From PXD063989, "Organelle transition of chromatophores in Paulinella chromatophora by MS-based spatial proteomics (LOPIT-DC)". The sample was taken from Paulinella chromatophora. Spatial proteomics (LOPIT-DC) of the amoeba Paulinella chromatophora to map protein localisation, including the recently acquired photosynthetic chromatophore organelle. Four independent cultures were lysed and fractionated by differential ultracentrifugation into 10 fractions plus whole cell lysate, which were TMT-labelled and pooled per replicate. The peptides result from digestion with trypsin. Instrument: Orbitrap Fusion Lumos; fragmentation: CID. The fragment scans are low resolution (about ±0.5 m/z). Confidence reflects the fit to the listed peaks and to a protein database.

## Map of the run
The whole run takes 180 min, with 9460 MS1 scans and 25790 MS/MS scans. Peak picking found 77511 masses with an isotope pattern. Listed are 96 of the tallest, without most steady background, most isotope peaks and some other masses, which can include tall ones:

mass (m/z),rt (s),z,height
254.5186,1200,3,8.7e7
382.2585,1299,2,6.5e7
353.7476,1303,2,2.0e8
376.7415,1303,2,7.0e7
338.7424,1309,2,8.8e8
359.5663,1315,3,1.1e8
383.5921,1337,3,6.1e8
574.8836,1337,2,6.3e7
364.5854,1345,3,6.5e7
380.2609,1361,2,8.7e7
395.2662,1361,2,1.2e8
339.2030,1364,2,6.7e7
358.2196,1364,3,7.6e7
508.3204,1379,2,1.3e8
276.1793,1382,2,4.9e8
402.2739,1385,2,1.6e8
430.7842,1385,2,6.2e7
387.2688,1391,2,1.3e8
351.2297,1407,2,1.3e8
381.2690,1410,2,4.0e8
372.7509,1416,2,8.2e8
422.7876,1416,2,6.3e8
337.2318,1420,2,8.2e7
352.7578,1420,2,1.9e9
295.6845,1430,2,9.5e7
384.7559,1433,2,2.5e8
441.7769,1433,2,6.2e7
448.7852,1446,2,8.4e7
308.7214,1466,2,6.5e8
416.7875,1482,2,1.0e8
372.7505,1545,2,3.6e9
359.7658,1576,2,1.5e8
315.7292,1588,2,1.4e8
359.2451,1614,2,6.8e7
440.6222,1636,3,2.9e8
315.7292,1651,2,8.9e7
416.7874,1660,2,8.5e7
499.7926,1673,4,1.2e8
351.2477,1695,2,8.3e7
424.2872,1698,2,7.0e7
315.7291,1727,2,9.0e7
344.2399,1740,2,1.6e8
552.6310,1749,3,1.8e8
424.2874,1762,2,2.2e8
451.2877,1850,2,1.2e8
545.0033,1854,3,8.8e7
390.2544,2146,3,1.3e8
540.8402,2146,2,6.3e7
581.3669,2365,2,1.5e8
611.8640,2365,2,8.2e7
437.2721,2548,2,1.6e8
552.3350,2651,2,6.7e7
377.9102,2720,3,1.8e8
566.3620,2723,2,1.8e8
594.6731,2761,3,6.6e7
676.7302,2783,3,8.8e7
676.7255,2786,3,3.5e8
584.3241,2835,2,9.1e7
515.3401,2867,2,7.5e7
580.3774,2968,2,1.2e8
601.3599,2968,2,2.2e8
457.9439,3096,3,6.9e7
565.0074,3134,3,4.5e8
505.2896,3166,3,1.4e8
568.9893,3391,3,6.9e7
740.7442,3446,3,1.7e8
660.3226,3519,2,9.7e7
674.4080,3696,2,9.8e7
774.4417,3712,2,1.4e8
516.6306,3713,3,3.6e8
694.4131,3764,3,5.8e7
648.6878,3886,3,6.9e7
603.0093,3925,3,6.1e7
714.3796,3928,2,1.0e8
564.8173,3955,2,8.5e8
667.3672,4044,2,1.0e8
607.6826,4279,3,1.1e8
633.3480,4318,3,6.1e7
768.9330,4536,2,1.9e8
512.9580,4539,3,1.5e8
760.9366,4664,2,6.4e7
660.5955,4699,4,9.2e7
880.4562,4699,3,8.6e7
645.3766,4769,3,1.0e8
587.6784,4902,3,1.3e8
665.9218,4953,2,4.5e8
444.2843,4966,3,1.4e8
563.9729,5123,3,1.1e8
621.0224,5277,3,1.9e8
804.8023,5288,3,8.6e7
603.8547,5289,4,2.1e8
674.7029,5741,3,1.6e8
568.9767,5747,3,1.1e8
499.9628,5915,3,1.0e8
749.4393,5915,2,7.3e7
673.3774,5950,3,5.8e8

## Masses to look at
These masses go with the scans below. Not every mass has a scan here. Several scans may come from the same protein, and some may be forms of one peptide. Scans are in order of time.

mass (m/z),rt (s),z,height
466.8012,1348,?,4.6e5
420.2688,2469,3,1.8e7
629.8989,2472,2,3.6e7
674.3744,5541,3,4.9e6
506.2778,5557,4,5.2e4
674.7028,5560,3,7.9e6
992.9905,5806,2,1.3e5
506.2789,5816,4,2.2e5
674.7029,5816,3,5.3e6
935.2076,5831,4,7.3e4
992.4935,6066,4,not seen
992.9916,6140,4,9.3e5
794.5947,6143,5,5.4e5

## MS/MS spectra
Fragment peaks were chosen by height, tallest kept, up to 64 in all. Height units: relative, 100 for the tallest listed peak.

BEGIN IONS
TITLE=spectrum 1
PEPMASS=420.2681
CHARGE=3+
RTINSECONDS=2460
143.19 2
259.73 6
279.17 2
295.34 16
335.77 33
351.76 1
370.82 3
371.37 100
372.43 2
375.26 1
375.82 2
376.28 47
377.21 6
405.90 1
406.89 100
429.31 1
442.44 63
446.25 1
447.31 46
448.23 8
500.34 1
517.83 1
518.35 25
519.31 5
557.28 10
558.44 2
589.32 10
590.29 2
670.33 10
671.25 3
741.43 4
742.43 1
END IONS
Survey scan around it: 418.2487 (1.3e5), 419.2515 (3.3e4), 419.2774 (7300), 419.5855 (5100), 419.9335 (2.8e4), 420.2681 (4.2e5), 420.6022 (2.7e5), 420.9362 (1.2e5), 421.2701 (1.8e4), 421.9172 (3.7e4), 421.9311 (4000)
Ions assigned:
| m/z | ion |
|---|---|
| 376.28 | y1+ +K[TMT6plex] |
| 447.31 | y2+ +A |
| 518.35 | y3+ +A |
| 259.73 | y3++ |
| 589.32 | y4+ +A |
| 295.34 | y4++ |
| 557.28 | b4+ |
| 279.17 | b4++ |
| 670.33 | b5+ +L |
| 335.77 | b5++ |
| 741.43 | b6+ +A |
| 371.37 | b6++ |
| 406.89 | b7++ +A |
| 442.44 | b8++ +A |
| 377.21 | y1+ isotope |
| 448.23 | y2+ isotope |
| 519.31 | y3+ isotope |
| 558.44 | b4+ isotope |
| 590.29 | y4+ isotope |
| 671.25 | b5+ isotope |
| 742.43 | b6+ isotope |
Sequence: [TMT6plex]-AANALAAAK[TMT6plex] 99%

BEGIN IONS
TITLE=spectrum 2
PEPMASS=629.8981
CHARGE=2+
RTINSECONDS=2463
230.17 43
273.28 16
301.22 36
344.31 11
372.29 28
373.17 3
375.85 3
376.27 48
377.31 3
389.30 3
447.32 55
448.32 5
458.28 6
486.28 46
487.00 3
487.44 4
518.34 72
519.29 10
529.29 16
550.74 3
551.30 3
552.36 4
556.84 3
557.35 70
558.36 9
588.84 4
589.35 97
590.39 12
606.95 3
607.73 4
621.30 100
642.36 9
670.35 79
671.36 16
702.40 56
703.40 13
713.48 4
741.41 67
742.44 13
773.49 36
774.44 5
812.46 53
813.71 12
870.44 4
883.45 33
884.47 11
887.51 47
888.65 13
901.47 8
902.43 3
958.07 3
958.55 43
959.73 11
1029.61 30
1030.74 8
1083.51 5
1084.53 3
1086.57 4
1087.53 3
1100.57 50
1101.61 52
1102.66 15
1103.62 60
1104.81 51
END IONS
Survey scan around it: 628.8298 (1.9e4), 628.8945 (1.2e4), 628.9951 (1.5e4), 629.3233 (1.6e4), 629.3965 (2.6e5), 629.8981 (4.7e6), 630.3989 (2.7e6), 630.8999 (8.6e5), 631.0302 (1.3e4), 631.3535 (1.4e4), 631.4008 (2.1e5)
Same neutral mass as scan 1, in a different charge state and at about the same time. The peaks in common include that scan's b4+, b5+, b6+, y1+, y2+, y3+ and y4+.
Ions assigned:
| m/z | ion |
|---|---|
| 376.27 | y1+ +K[TMT6plex] |
| 447.32 | y2+ +A |
| 518.34 | y3+ +A |
| 589.35 | y4+ +A |
| 702.40 | y5+ +L |
| 773.49 | y6+ +A |
| 887.51 | y7+ +N |
| 958.55 | y8+ +A |
| 301.22 | b1+ +[TMT6plex]-A |
| 372.29 | b2+ +A |
| 486.28 | b3+ +N |
| 557.35 | b4+ +A |
| 670.35 | b5+ +L |
| 741.41 | b6+ +A |
| 812.46 | b7+ +A |
| 883.45 | b8+ +A |
| 870.44 | y7-NH3+ |
| 273.28 | a1+ |
| 344.31 | a2+ |
| 458.28 | a3+ |
| 529.29 | a4+ |
| 642.36 | a5+ |
| 713.48 | a6+ |
| 373.17 | b2+ isotope |
| 377.31 | y1+ isotope |
| 448.32 | y2+ isotope |
| 519.29 | y3+ isotope |
| 558.36 | b4+ isotope |
| 590.39 | y4+ isotope |
| 671.36 | b5+ isotope |
| 703.40 | y5+ isotope |
| 742.44 | b6+ isotope |
| 774.44 | y6+ isotope |
| 884.47 | b8+ isotope |
| 888.65 | y7+ isotope |
| 959.73 | y8+ isotope |
Sequence: [TMT6plex]-AANALAAAK[TMT6plex] 99%

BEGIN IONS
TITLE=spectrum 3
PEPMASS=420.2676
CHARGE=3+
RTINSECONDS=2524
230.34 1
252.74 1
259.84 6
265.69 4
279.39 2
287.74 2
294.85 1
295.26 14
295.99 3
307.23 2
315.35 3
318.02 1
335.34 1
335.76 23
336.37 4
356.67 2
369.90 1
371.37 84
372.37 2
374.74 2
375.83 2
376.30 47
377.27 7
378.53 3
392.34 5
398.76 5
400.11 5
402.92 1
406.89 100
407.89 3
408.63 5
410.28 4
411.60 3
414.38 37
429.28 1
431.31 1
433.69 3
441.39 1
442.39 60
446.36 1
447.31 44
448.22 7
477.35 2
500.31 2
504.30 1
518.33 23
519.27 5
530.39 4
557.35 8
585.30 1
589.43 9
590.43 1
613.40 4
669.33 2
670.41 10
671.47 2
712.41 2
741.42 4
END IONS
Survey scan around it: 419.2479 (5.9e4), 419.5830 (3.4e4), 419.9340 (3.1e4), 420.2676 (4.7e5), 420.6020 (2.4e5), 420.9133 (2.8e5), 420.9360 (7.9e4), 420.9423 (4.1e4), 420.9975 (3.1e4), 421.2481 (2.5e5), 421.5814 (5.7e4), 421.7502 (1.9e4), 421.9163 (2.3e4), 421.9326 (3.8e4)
The same neutral mass as scan 2, at another charge. Recurring here: that scan's b4+, b5+, b6+, y1+, y2+, y3+ and y4+.
Ions assigned:
| m/z | ion |
|---|---|
| 376.30 | y1+ +K[TMT6plex] |
| 447.31 | y2+ +A |
| 518.33 | y3+ +A |
| 589.43 | y4+ +A |
| 295.26 | y4++ |
| 557.35 | b4+ |
| 670.41 | b5+ +L |
| 335.76 | b5++ |
| 741.42 | b6+ +A |
| 371.37 | b6++ |
| 406.89 | b7++ +A |
| 442.39 | b8++ +A |
| 500.31 | y3-H2O+ |
| 414.38 | prec-H2O+++ |
| 377.27 | y1+ isotope |
| 448.22 | y2+ isotope |
| 519.27 | y3+ isotope |
| 590.43 | y4+ isotope |
| 671.47 | b5+ isotope |
Sequence: [TMT6plex]-AANALAAAK[TMT6plex] 99%

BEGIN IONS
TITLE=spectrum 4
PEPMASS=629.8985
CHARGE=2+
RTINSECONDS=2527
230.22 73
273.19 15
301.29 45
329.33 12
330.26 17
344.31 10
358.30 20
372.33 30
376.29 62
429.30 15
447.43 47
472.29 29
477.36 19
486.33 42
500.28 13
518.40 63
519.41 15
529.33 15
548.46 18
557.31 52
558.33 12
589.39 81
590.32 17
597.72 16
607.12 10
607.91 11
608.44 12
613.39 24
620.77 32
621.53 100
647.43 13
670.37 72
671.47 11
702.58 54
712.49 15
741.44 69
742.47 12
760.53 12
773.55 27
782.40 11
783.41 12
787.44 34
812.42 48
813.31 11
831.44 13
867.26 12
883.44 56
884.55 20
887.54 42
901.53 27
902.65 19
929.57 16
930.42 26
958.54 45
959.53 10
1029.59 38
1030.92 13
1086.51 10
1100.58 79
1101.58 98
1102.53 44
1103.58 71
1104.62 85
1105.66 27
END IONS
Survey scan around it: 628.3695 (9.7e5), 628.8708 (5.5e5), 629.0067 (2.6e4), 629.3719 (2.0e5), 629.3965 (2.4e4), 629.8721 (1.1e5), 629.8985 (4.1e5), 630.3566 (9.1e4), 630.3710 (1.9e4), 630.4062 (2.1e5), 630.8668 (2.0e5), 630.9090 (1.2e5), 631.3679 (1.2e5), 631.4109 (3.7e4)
The same neutral mass as scan 1, in a different charge state. The peaks in common include scan 1's b4+, b5+, b6+, y1+, y2+, y3+ and y4+.
Ions assigned:
| m/z | ion |
|---|---|
| 376.29 | y1+ +K[TMT6plex] |
| 447.43 | y2+ +A |
| 518.40 | y3+ +A |
| 589.39 | y4+ +A |
| 702.58 | y5+ +L |
| 773.55 | y6+ +A |
| 887.54 | y7+ +N |
| 958.54 | y8+ +A |
| 301.29 | b1+ +[TMT6plex]-A |
| 372.33 | b2+ +A |
| 486.33 | b3+ +N |
| 557.31 | b4+ +A |
| 670.37 | b5+ +L |
| 741.44 | b6+ +A |
| 812.42 | b7+ +A |
| 883.44 | b8+ +A |
| 358.30 | y1-H2O+ |
| 429.30 | y2-H2O+ |
| 500.28 | y3-H2O+ |
| 273.19 | a1+ |
| 344.31 | a2+ |
| 529.33 | a4+ |
| 620.77 | prec-H2O++ |
| 519.41 | y3+ isotope |
| 558.33 | b4+ isotope |
| 590.32 | y4+ isotope |
| 671.47 | b5+ isotope |
| 742.47 | b6+ isotope |
| 813.31 | b7+ isotope |
| 884.55 | b8+ isotope |
| 959.53 | y8+ isotope |
Sequence: [TMT6plex]-AANALAAAK[TMT6plex] 99%

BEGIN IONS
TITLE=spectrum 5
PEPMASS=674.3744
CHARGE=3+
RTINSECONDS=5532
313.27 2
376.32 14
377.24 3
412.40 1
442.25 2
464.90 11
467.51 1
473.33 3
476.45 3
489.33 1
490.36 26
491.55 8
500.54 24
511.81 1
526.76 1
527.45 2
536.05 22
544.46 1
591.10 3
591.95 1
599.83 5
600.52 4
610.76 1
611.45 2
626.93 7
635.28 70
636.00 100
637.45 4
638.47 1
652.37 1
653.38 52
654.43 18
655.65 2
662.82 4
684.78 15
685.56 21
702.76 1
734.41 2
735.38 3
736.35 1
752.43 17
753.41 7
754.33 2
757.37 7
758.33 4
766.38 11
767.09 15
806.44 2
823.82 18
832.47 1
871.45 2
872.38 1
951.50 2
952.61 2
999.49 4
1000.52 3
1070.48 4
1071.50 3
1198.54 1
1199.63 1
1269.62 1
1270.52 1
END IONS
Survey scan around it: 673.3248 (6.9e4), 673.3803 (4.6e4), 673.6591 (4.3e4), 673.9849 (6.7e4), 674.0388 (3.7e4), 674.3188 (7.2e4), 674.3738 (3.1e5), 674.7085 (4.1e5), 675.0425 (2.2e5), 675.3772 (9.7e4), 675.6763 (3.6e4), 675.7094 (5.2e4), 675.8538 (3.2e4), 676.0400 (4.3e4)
Ions assigned:
| m/z | ion |
|---|---|
| 376.32 | y1+ +K[TMT6plex] |
| 490.36 | y2+ +N |
| 653.38 | y3+ +Y |
| 752.43 | y4+ +V |
| 951.50 | y6+ +QA |
| 476.45 | y6++ |
| 757.37 | b5+ |
| 464.90 | b7++ +NG |
| 999.49 | b8+ +A |
| 500.54 | b8++ |
| 1070.48 | b9+ +A |
| 536.05 | b9++ |
| 599.83 | b10++ +Q |
| 1269.62 | b11+ +A |
| 635.28 | b11++ |
| 684.78 | b12++ +V |
| 766.38 | b13++ +Y |
| 823.82 | b14++ +N |
| 473.33 | y2-NH3+ |
| 735.38 | y4-NH3+ |
| 377.24 | y1+ isotope |
| 491.55 | y2+ isotope |
| 654.43 | y3+ isotope |
| 736.35 | y4-NH3+ isotope |
| 753.41 | y4+ isotope |
| 758.33 | b5+ isotope |
| 1000.52 | b8+ isotope |
| 1071.50 | b9+ isotope |
Sequence: [TMT6plex]-ADELVNGAAQAVYNK[TMT6plex] 99%

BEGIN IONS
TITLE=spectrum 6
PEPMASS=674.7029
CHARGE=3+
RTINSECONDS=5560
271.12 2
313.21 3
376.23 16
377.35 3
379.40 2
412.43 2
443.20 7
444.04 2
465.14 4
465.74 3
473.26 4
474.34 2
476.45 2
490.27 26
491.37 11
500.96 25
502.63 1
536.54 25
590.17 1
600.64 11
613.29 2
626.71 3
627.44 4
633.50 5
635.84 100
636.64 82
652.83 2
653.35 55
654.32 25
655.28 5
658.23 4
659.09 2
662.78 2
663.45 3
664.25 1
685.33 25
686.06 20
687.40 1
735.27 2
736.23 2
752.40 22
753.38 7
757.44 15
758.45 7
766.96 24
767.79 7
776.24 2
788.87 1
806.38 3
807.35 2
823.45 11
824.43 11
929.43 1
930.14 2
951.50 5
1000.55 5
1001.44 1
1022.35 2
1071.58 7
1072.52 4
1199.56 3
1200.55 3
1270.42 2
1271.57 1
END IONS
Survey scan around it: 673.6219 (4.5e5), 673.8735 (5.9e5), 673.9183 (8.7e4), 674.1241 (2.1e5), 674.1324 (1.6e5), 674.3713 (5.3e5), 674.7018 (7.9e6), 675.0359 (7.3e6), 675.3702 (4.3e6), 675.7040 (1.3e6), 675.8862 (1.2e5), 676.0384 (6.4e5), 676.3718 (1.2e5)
Relative to scan 5, the neutral mass is about 0.99 Da heavier. Shared peaks include scan 5's b8++, b9++, y1+, y2+, y3+, y4+, y6+ and y6++.
Ions assigned:
| m/z | ion |
|---|---|
| 376.23 | y1+ +K[TMT6plex] |
| 490.27 | y2+ +N |
| 653.35 | y3+ +Y |
| 752.40 | y4+ +V |
| 823.45 | y5+ +A |
| 951.50 | y6+ +Q |
| 476.45 | y6++ |
| 633.50 | y10++ |
| 658.23 | b4+ |
| 757.44 | b5+ +V |
| 929.43 | b7+ +N[Deamidated]G |
| 465.14 | b7++ |
| 1000.55 | b8+ +A |
| 500.96 | b8++ |
| 1071.58 | b9+ +A |
| 536.54 | b9++ |
| 1199.56 | b10+ +Q |
| 600.64 | b10++ |
| 635.84 | b11++ +A |
| 685.33 | b12++ +V |
| 766.96 | b13++ +Y |
| 473.26 | y2-NH3+ |
| 806.38 | y5-NH3+ |
| 626.71 | b11-H2O++ |
| 377.35 | y1+ isotope |
| 474.34 | y2-NH3+ isotope |
| 491.37 | y2+ isotope |
| 654.32 | y3+ isotope |
| 659.09 | b4+ isotope |
| 753.38 | y4+ isotope |
| 758.45 | b5+ isotope |
| 807.35 | y5-NH3+ isotope |
| 1001.44 | b8+ isotope |
| 1072.52 | b9+ isotope |
| 1200.55 | b10+ isotope |
Sequence: [TMT6plex]-ADELVN[Deamidated]GAAQAVYNK[TMT6plex] 95%

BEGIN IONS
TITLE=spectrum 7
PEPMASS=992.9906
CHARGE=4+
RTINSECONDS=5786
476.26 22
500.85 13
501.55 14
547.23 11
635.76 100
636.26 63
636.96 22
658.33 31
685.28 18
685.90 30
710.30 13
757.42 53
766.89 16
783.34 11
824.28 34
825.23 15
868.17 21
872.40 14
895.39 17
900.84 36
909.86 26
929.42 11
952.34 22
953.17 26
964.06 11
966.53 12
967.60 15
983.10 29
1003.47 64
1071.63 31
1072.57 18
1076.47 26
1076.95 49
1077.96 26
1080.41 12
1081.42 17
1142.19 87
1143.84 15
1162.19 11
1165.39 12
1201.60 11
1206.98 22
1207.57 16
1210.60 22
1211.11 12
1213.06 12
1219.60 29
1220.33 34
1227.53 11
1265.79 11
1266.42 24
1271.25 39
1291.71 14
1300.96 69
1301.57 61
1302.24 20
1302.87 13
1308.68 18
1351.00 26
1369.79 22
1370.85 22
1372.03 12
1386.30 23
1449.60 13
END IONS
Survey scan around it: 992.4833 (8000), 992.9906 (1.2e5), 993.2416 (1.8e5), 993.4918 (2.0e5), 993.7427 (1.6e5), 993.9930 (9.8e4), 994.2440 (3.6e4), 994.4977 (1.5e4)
Ions assigned:
| m/z | ion |
|---|---|
| 476.26 | y4+ |
| 547.23 | y5+ +A |
| 710.30 | y6+ +Y |
| 824.28 | y7+ +N |
| 895.39 | y8+ +A |
| 952.34 | y9+ +G |
| 1080.41 | y10+ +Q |
| 1227.53 | y11+ +M[Oxidation] |
| 909.86 | y16++ |
| 983.10 | y17++ +F |
| 1449.60 | y23++ |
| 1142.19 | y29+++ |
| 658.33 | b4+ |
| 757.42 | b5+ +V |
| 872.40 | b6+ +N[Deamidated] |
| 929.42 | b7+ +G |
| 1071.63 | b9+ +AA |
| 1369.79 | b12+ +QAV |
| 1076.47 | b16++ |
| 825.23 | y7+ isotope |
| 1072.57 | b9+ isotope |
Sequence: [TMT6plex]-ADELVN[Deamidated]GAAQAVYNK[TMT6plex]FPYTTQM[Oxidation]QGANYASDVR as its M+1 isotope 90%

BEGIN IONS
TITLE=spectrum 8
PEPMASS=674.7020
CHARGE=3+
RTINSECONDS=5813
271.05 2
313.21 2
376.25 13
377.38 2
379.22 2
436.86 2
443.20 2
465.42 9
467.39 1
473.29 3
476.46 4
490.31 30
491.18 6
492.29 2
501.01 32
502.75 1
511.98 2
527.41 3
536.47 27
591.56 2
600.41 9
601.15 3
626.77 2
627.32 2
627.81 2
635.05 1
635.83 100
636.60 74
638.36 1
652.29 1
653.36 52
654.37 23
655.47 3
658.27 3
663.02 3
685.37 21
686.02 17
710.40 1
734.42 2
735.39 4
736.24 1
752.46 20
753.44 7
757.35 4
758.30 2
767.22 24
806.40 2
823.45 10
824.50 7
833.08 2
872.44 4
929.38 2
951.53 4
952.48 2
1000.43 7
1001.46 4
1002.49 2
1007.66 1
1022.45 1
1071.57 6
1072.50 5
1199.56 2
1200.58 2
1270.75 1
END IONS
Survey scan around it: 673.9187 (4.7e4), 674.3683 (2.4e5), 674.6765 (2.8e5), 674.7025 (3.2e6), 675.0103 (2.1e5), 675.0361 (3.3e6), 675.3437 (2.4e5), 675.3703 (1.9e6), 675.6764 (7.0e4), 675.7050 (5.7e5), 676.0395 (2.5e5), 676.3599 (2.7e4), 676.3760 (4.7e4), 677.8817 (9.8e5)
The same precursor as scan 6, but 4 min later. Recurring here: that scan's b13++, y1+, y2+, y3+, y4+, y5+, y6+ and y6++.
Ions assigned:
| m/z | ion |
|---|---|
| 376.25 | y1+ +K[TMT6plex] |
| 490.31 | y2+ +N |
| 653.36 | y3+ +Y |
| 752.46 | y4+ +V |
| 823.45 | y5+ +A |
| 951.53 | y6+ +Q |
| 476.46 | y6++ |
| 511.98 | y7++ +A |
| 658.27 | b4+ |
| 757.35 | b5+ +V |
| 872.44 | b6+ +N[Deamidated] |
| 465.42 | b7++ +G |
| 1000.43 | b8+ +A |
| 501.01 | b8++ |
| 1071.57 | b9+ +A |
| 536.47 | b9++ |
| 1199.56 | b10+ +Q |
| 600.41 | b10++ |
| 635.83 | b11++ +A |
| 685.37 | b12++ +V |
| 767.22 | b13++ +Y |
| 473.29 | y2-NH3+ |
| 735.39 | y4-NH3+ |
| 626.77 | b11-H2O++ |
| 377.38 | y1+ isotope |
| 491.18 | y2+ isotope |
| 654.37 | y3+ isotope |
| 736.24 | y4-NH3+ isotope |
| 753.44 | y4+ isotope |
| 758.30 | b5+ isotope |
| 824.50 | y5+ isotope |
| 952.48 | y6+ isotope |
| 1001.46 | b8+ isotope |
| 1200.58 | b10+ isotope |
Sequence: [TMT6plex]-ADELVN[Deamidated]GAAQAVYNK[TMT6plex] 98%

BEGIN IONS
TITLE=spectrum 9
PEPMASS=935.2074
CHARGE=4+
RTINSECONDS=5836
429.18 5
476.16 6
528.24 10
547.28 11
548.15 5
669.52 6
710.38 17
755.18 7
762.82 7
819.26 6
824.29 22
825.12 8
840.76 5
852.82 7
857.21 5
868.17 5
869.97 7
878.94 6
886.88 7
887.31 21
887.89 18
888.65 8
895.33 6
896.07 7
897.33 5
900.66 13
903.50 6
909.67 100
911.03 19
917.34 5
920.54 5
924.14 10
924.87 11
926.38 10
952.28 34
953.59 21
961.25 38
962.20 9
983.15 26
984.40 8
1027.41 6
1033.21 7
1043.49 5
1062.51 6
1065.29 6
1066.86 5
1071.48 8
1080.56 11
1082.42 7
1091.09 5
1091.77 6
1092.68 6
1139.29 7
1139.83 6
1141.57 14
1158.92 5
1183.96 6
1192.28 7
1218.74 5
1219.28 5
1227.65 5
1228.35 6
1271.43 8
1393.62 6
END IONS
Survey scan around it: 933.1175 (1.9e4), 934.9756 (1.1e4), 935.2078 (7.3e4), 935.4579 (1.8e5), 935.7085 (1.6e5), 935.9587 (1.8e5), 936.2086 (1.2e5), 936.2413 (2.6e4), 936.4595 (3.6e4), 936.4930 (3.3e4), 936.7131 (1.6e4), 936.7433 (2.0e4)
Ions assigned:
| m/z | ion |
|---|---|
| 476.16 | y4+ |
| 547.28 | y5+ +A |
| 710.38 | y6+ +Y |
| 824.29 | y7+ +N |
| 895.33 | y8+ +A |
| 952.28 | y9+ +G |
| 1080.56 | y10+ +Q |
| 1227.65 | y11+ +M[Oxidation] |
| 909.67 | y16++ |
| 983.15 | y17++ +F |
| 1218.74 | y19++ +NK[TMT6plex] |
| 924.14 | y22+++ +AVY |
| 429.18 | b4+ |
| 528.24 | b5+ +V |
| 887.31 | b15++ |
| 961.25 | b16++ +F |
| 1091.09 | b18++ +PY |
| 1192.28 | b20++ +TT |
| 1062.51 | y10-H2O+ |
| 1141.57 | b19++ or y29+++ |
| 548.15 | y5+ isotope |
| 825.12 | y7+ isotope |
Sequence: ADELVNGAAQAVYNK[TMT6plex]FPYTTQM[Oxidation]QGANYASDVR 99%

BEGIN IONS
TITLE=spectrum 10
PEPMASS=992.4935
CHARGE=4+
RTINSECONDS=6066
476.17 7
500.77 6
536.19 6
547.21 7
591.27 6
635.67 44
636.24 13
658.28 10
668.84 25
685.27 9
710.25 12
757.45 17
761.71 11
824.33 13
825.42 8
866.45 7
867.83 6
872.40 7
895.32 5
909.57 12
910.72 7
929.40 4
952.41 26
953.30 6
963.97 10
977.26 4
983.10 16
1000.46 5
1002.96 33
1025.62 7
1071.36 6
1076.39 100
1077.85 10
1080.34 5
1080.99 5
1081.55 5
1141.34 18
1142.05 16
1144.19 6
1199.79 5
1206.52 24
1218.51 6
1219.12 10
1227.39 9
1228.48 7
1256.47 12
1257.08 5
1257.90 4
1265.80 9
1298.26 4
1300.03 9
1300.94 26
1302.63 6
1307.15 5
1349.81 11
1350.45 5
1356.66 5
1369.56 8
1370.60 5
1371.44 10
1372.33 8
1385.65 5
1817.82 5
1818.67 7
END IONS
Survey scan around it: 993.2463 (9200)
Relative to scan 9, the neutral mass is about 229.14 Da heavier. Recurring here: scan 9's y7+, y8+, y9+, y10+, y11+, y16++, y17++ and y19++. Shifted by that mass, divided by the ion's charge: that scan's b4+ to 658.28, b5+ to 757.45, b20++ to 1307.15.
Ions assigned:
| m/z | ion |
|---|---|
| 476.17 | y4+ |
| 547.21 | y5+ +A |
| 710.25 | y6+ +Y |
| 824.33 | y7+ +N |
| 895.32 | y8+ +A |
| 952.41 | y9+ +G |
| 1080.34 | y10+ +Q |
| 1227.39 | y11+ +M[Oxidation] |
| 1817.82 | y16+ |
| 909.57 | y16++ |
| 983.10 | y17++ +F |
| 1218.51 | y19++ +NK[TMT6plex] |
| 1300.03 | y20++ +Y |
| 1349.81 | y21++ +V |
| 1385.65 | y22++ +A |
| 658.28 | b4+ |
| 757.45 | b5+ +V |
| 635.67 | b11++ |
| 1256.47 | b19++ |
| 1307.15 | b20++ +T |
| 825.42 | y7+ isotope |
| 953.30 | y9+ isotope |
| 1228.48 | y11+ isotope |
| 1818.67 | y16+ isotope |
Sequence: [TMT6plex]-ADELVNGAAQAVYNK[TMT6plex]FPYTTQM[Oxidation]QGANYASDVR 90%

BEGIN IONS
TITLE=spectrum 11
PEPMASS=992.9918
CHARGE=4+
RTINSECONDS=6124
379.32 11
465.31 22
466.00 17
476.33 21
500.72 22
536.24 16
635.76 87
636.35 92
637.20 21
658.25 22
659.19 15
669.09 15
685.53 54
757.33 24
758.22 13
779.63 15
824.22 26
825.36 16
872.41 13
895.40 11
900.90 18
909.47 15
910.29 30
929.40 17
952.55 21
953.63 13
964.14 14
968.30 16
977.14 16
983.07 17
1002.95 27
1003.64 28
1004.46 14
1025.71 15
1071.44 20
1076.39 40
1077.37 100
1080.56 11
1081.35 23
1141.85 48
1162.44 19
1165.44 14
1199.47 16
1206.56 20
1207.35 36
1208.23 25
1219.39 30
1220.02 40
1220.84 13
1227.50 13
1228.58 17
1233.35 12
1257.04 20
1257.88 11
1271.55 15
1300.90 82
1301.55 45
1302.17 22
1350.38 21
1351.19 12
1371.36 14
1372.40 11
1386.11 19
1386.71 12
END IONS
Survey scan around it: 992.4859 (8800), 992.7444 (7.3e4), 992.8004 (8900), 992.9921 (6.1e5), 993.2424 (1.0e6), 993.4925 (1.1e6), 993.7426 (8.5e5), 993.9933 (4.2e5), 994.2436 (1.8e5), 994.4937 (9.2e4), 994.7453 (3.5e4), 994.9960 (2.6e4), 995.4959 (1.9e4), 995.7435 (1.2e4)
Ions assigned:
| m/z | ion |
|---|---|
| 476.33 | y4+ |
| 824.22 | y7+ +NYA |
| 895.40 | y8+ +A |
| 952.55 | y9+ +G |
| 1080.56 | y10+ +Q |
| 1227.50 | y11+ +M[Oxidation] |
| 909.47 | y16++ |
| 983.07 | y17++ +F |
| 1141.85 | y29+++ |
| 658.25 | b4+ |
| 757.33 | b5+ +V |
| 872.41 | b6+ +N[Deamidated] |
| 929.40 | b7+ +G |
| 1071.44 | b9+ +AA |
| 1199.47 | b10+ +Q |
| 635.76 | b11++ +A |
| 685.53 | b12++ +V |
| 1076.39 | b16++ |
| 1206.56 | b18++ +PY |
| 1257.04 | b19++ +T |
| 1371.36 | b21++ +TQ |
| 758.22 | b5+ isotope |
| 825.36 | y7+ isotope |
| 953.63 | y9+ isotope |
Sequence: [TMT6plex]-ADELVN[Deamidated]GAAQAVYNK[TMT6plex]FPYTTQM[Oxidation]QGANYASDVR as its M+1 isotope 90%

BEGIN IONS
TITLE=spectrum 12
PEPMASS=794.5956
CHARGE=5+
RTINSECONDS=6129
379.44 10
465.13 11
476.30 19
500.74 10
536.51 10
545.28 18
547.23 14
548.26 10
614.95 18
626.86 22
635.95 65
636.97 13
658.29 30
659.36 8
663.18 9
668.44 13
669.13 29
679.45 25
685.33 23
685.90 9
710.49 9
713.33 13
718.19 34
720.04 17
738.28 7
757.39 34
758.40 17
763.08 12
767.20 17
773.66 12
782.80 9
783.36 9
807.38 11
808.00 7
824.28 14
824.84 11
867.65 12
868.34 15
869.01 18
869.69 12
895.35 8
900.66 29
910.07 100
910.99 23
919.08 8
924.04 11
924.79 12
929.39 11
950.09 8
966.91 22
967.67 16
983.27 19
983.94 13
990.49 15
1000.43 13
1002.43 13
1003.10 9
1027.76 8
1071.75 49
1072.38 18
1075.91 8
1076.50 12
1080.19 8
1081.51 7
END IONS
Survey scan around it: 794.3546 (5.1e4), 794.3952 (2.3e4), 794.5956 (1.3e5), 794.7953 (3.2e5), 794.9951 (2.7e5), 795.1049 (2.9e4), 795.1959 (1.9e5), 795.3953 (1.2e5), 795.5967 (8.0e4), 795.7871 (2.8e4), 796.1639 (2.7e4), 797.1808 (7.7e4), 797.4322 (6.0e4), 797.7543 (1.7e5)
Ions assigned:
| m/z | ion |
|---|---|
| 476.30 | y4+ |
| 547.23 | y5+ +A |
| 710.49 | y6+ +Y |
| 824.28 | y7+ +N |
| 895.35 | y8+ +A |
| 983.27 | y17++ |
| 545.28 | b3+ +[TMT6plex]-ADE |
| 658.29 | b4+ +L |
| 757.39 | b5+ +V |
| 929.39 | b7+ +N[Deamidated]G |
| 1000.43 | b8+ +A |
| 1071.75 | b9+ +A |
| 635.95 | b11++ +QA |
| 659.36 | b4+ isotope |
| 758.40 | b5+ isotope |
Sequence: [TMT6plex]-ADELVN[Deamidated]GAAQAVYNK[TMT6plex]FPYTTQM[Oxidation]QGANYASDVR as its M+1 isotope 85%

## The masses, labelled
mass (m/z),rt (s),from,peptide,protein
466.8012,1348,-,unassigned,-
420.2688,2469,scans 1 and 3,[TMT6plex]-AANALAAAK[TMT6plex],cpcA
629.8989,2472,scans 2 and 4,[TMT6plex]-AANALAAAK[TMT6plex],cpcA
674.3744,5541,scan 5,[TMT6plex]-ADELVNGAAQAVYNK[TMT6plex],cpcA
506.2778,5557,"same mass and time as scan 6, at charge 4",[TMT6plex]-ADELVN[Deamidated]GAAQAVYNK[TMT6plex],cpcA
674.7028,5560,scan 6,[TMT6plex]-ADELVN[Deamidated]GAAQAVYNK[TMT6plex],cpcA
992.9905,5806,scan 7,[TMT6plex]-ADELVN[Deamidated]GAAQAVYNK[TMT6plex]FPYTTQM[Oxidation]QGANYASDVR as its M+1 isotope,cpcA
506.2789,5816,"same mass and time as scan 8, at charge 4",[TMT6plex]-ADELVN[Deamidated]GAAQAVYNK[TMT6plex],cpcA
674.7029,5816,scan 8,[TMT6plex]-ADELVN[Deamidated]GAAQAVYNK[TMT6plex],cpcA
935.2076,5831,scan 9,ADELVNGAAQAVYNK[TMT6plex]FPYTTQM[Oxidation]QGANYASDVR,cpcA
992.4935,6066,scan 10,[TMT6plex]-ADELVNGAAQAVYNK[TMT6plex]FPYTTQM[Oxidation]QGANYASDVR,cpcA
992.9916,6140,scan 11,[TMT6plex]-ADELVN[Deamidated]GAAQAVYNK[TMT6plex]FPYTTQM[Oxidation]QGANYASDVR as its M+1 isotope,cpcA
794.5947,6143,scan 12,[TMT6plex]-ADELVN[Deamidated]GAAQAVYNK[TMT6plex]FPYTTQM[Oxidation]QGANYASDVR as its M+1 isotope,cpcA

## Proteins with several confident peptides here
- Scans 1, 2, 3, 4, 5, 6, 7, 8, 9, 10, 11 and 12: 3 peptides of Phycocyanin, alpha subunit (cpcA, B1X533, Paulinella chromatophora). These scans cover residues 34-42 and 48-79 of its 162 residues.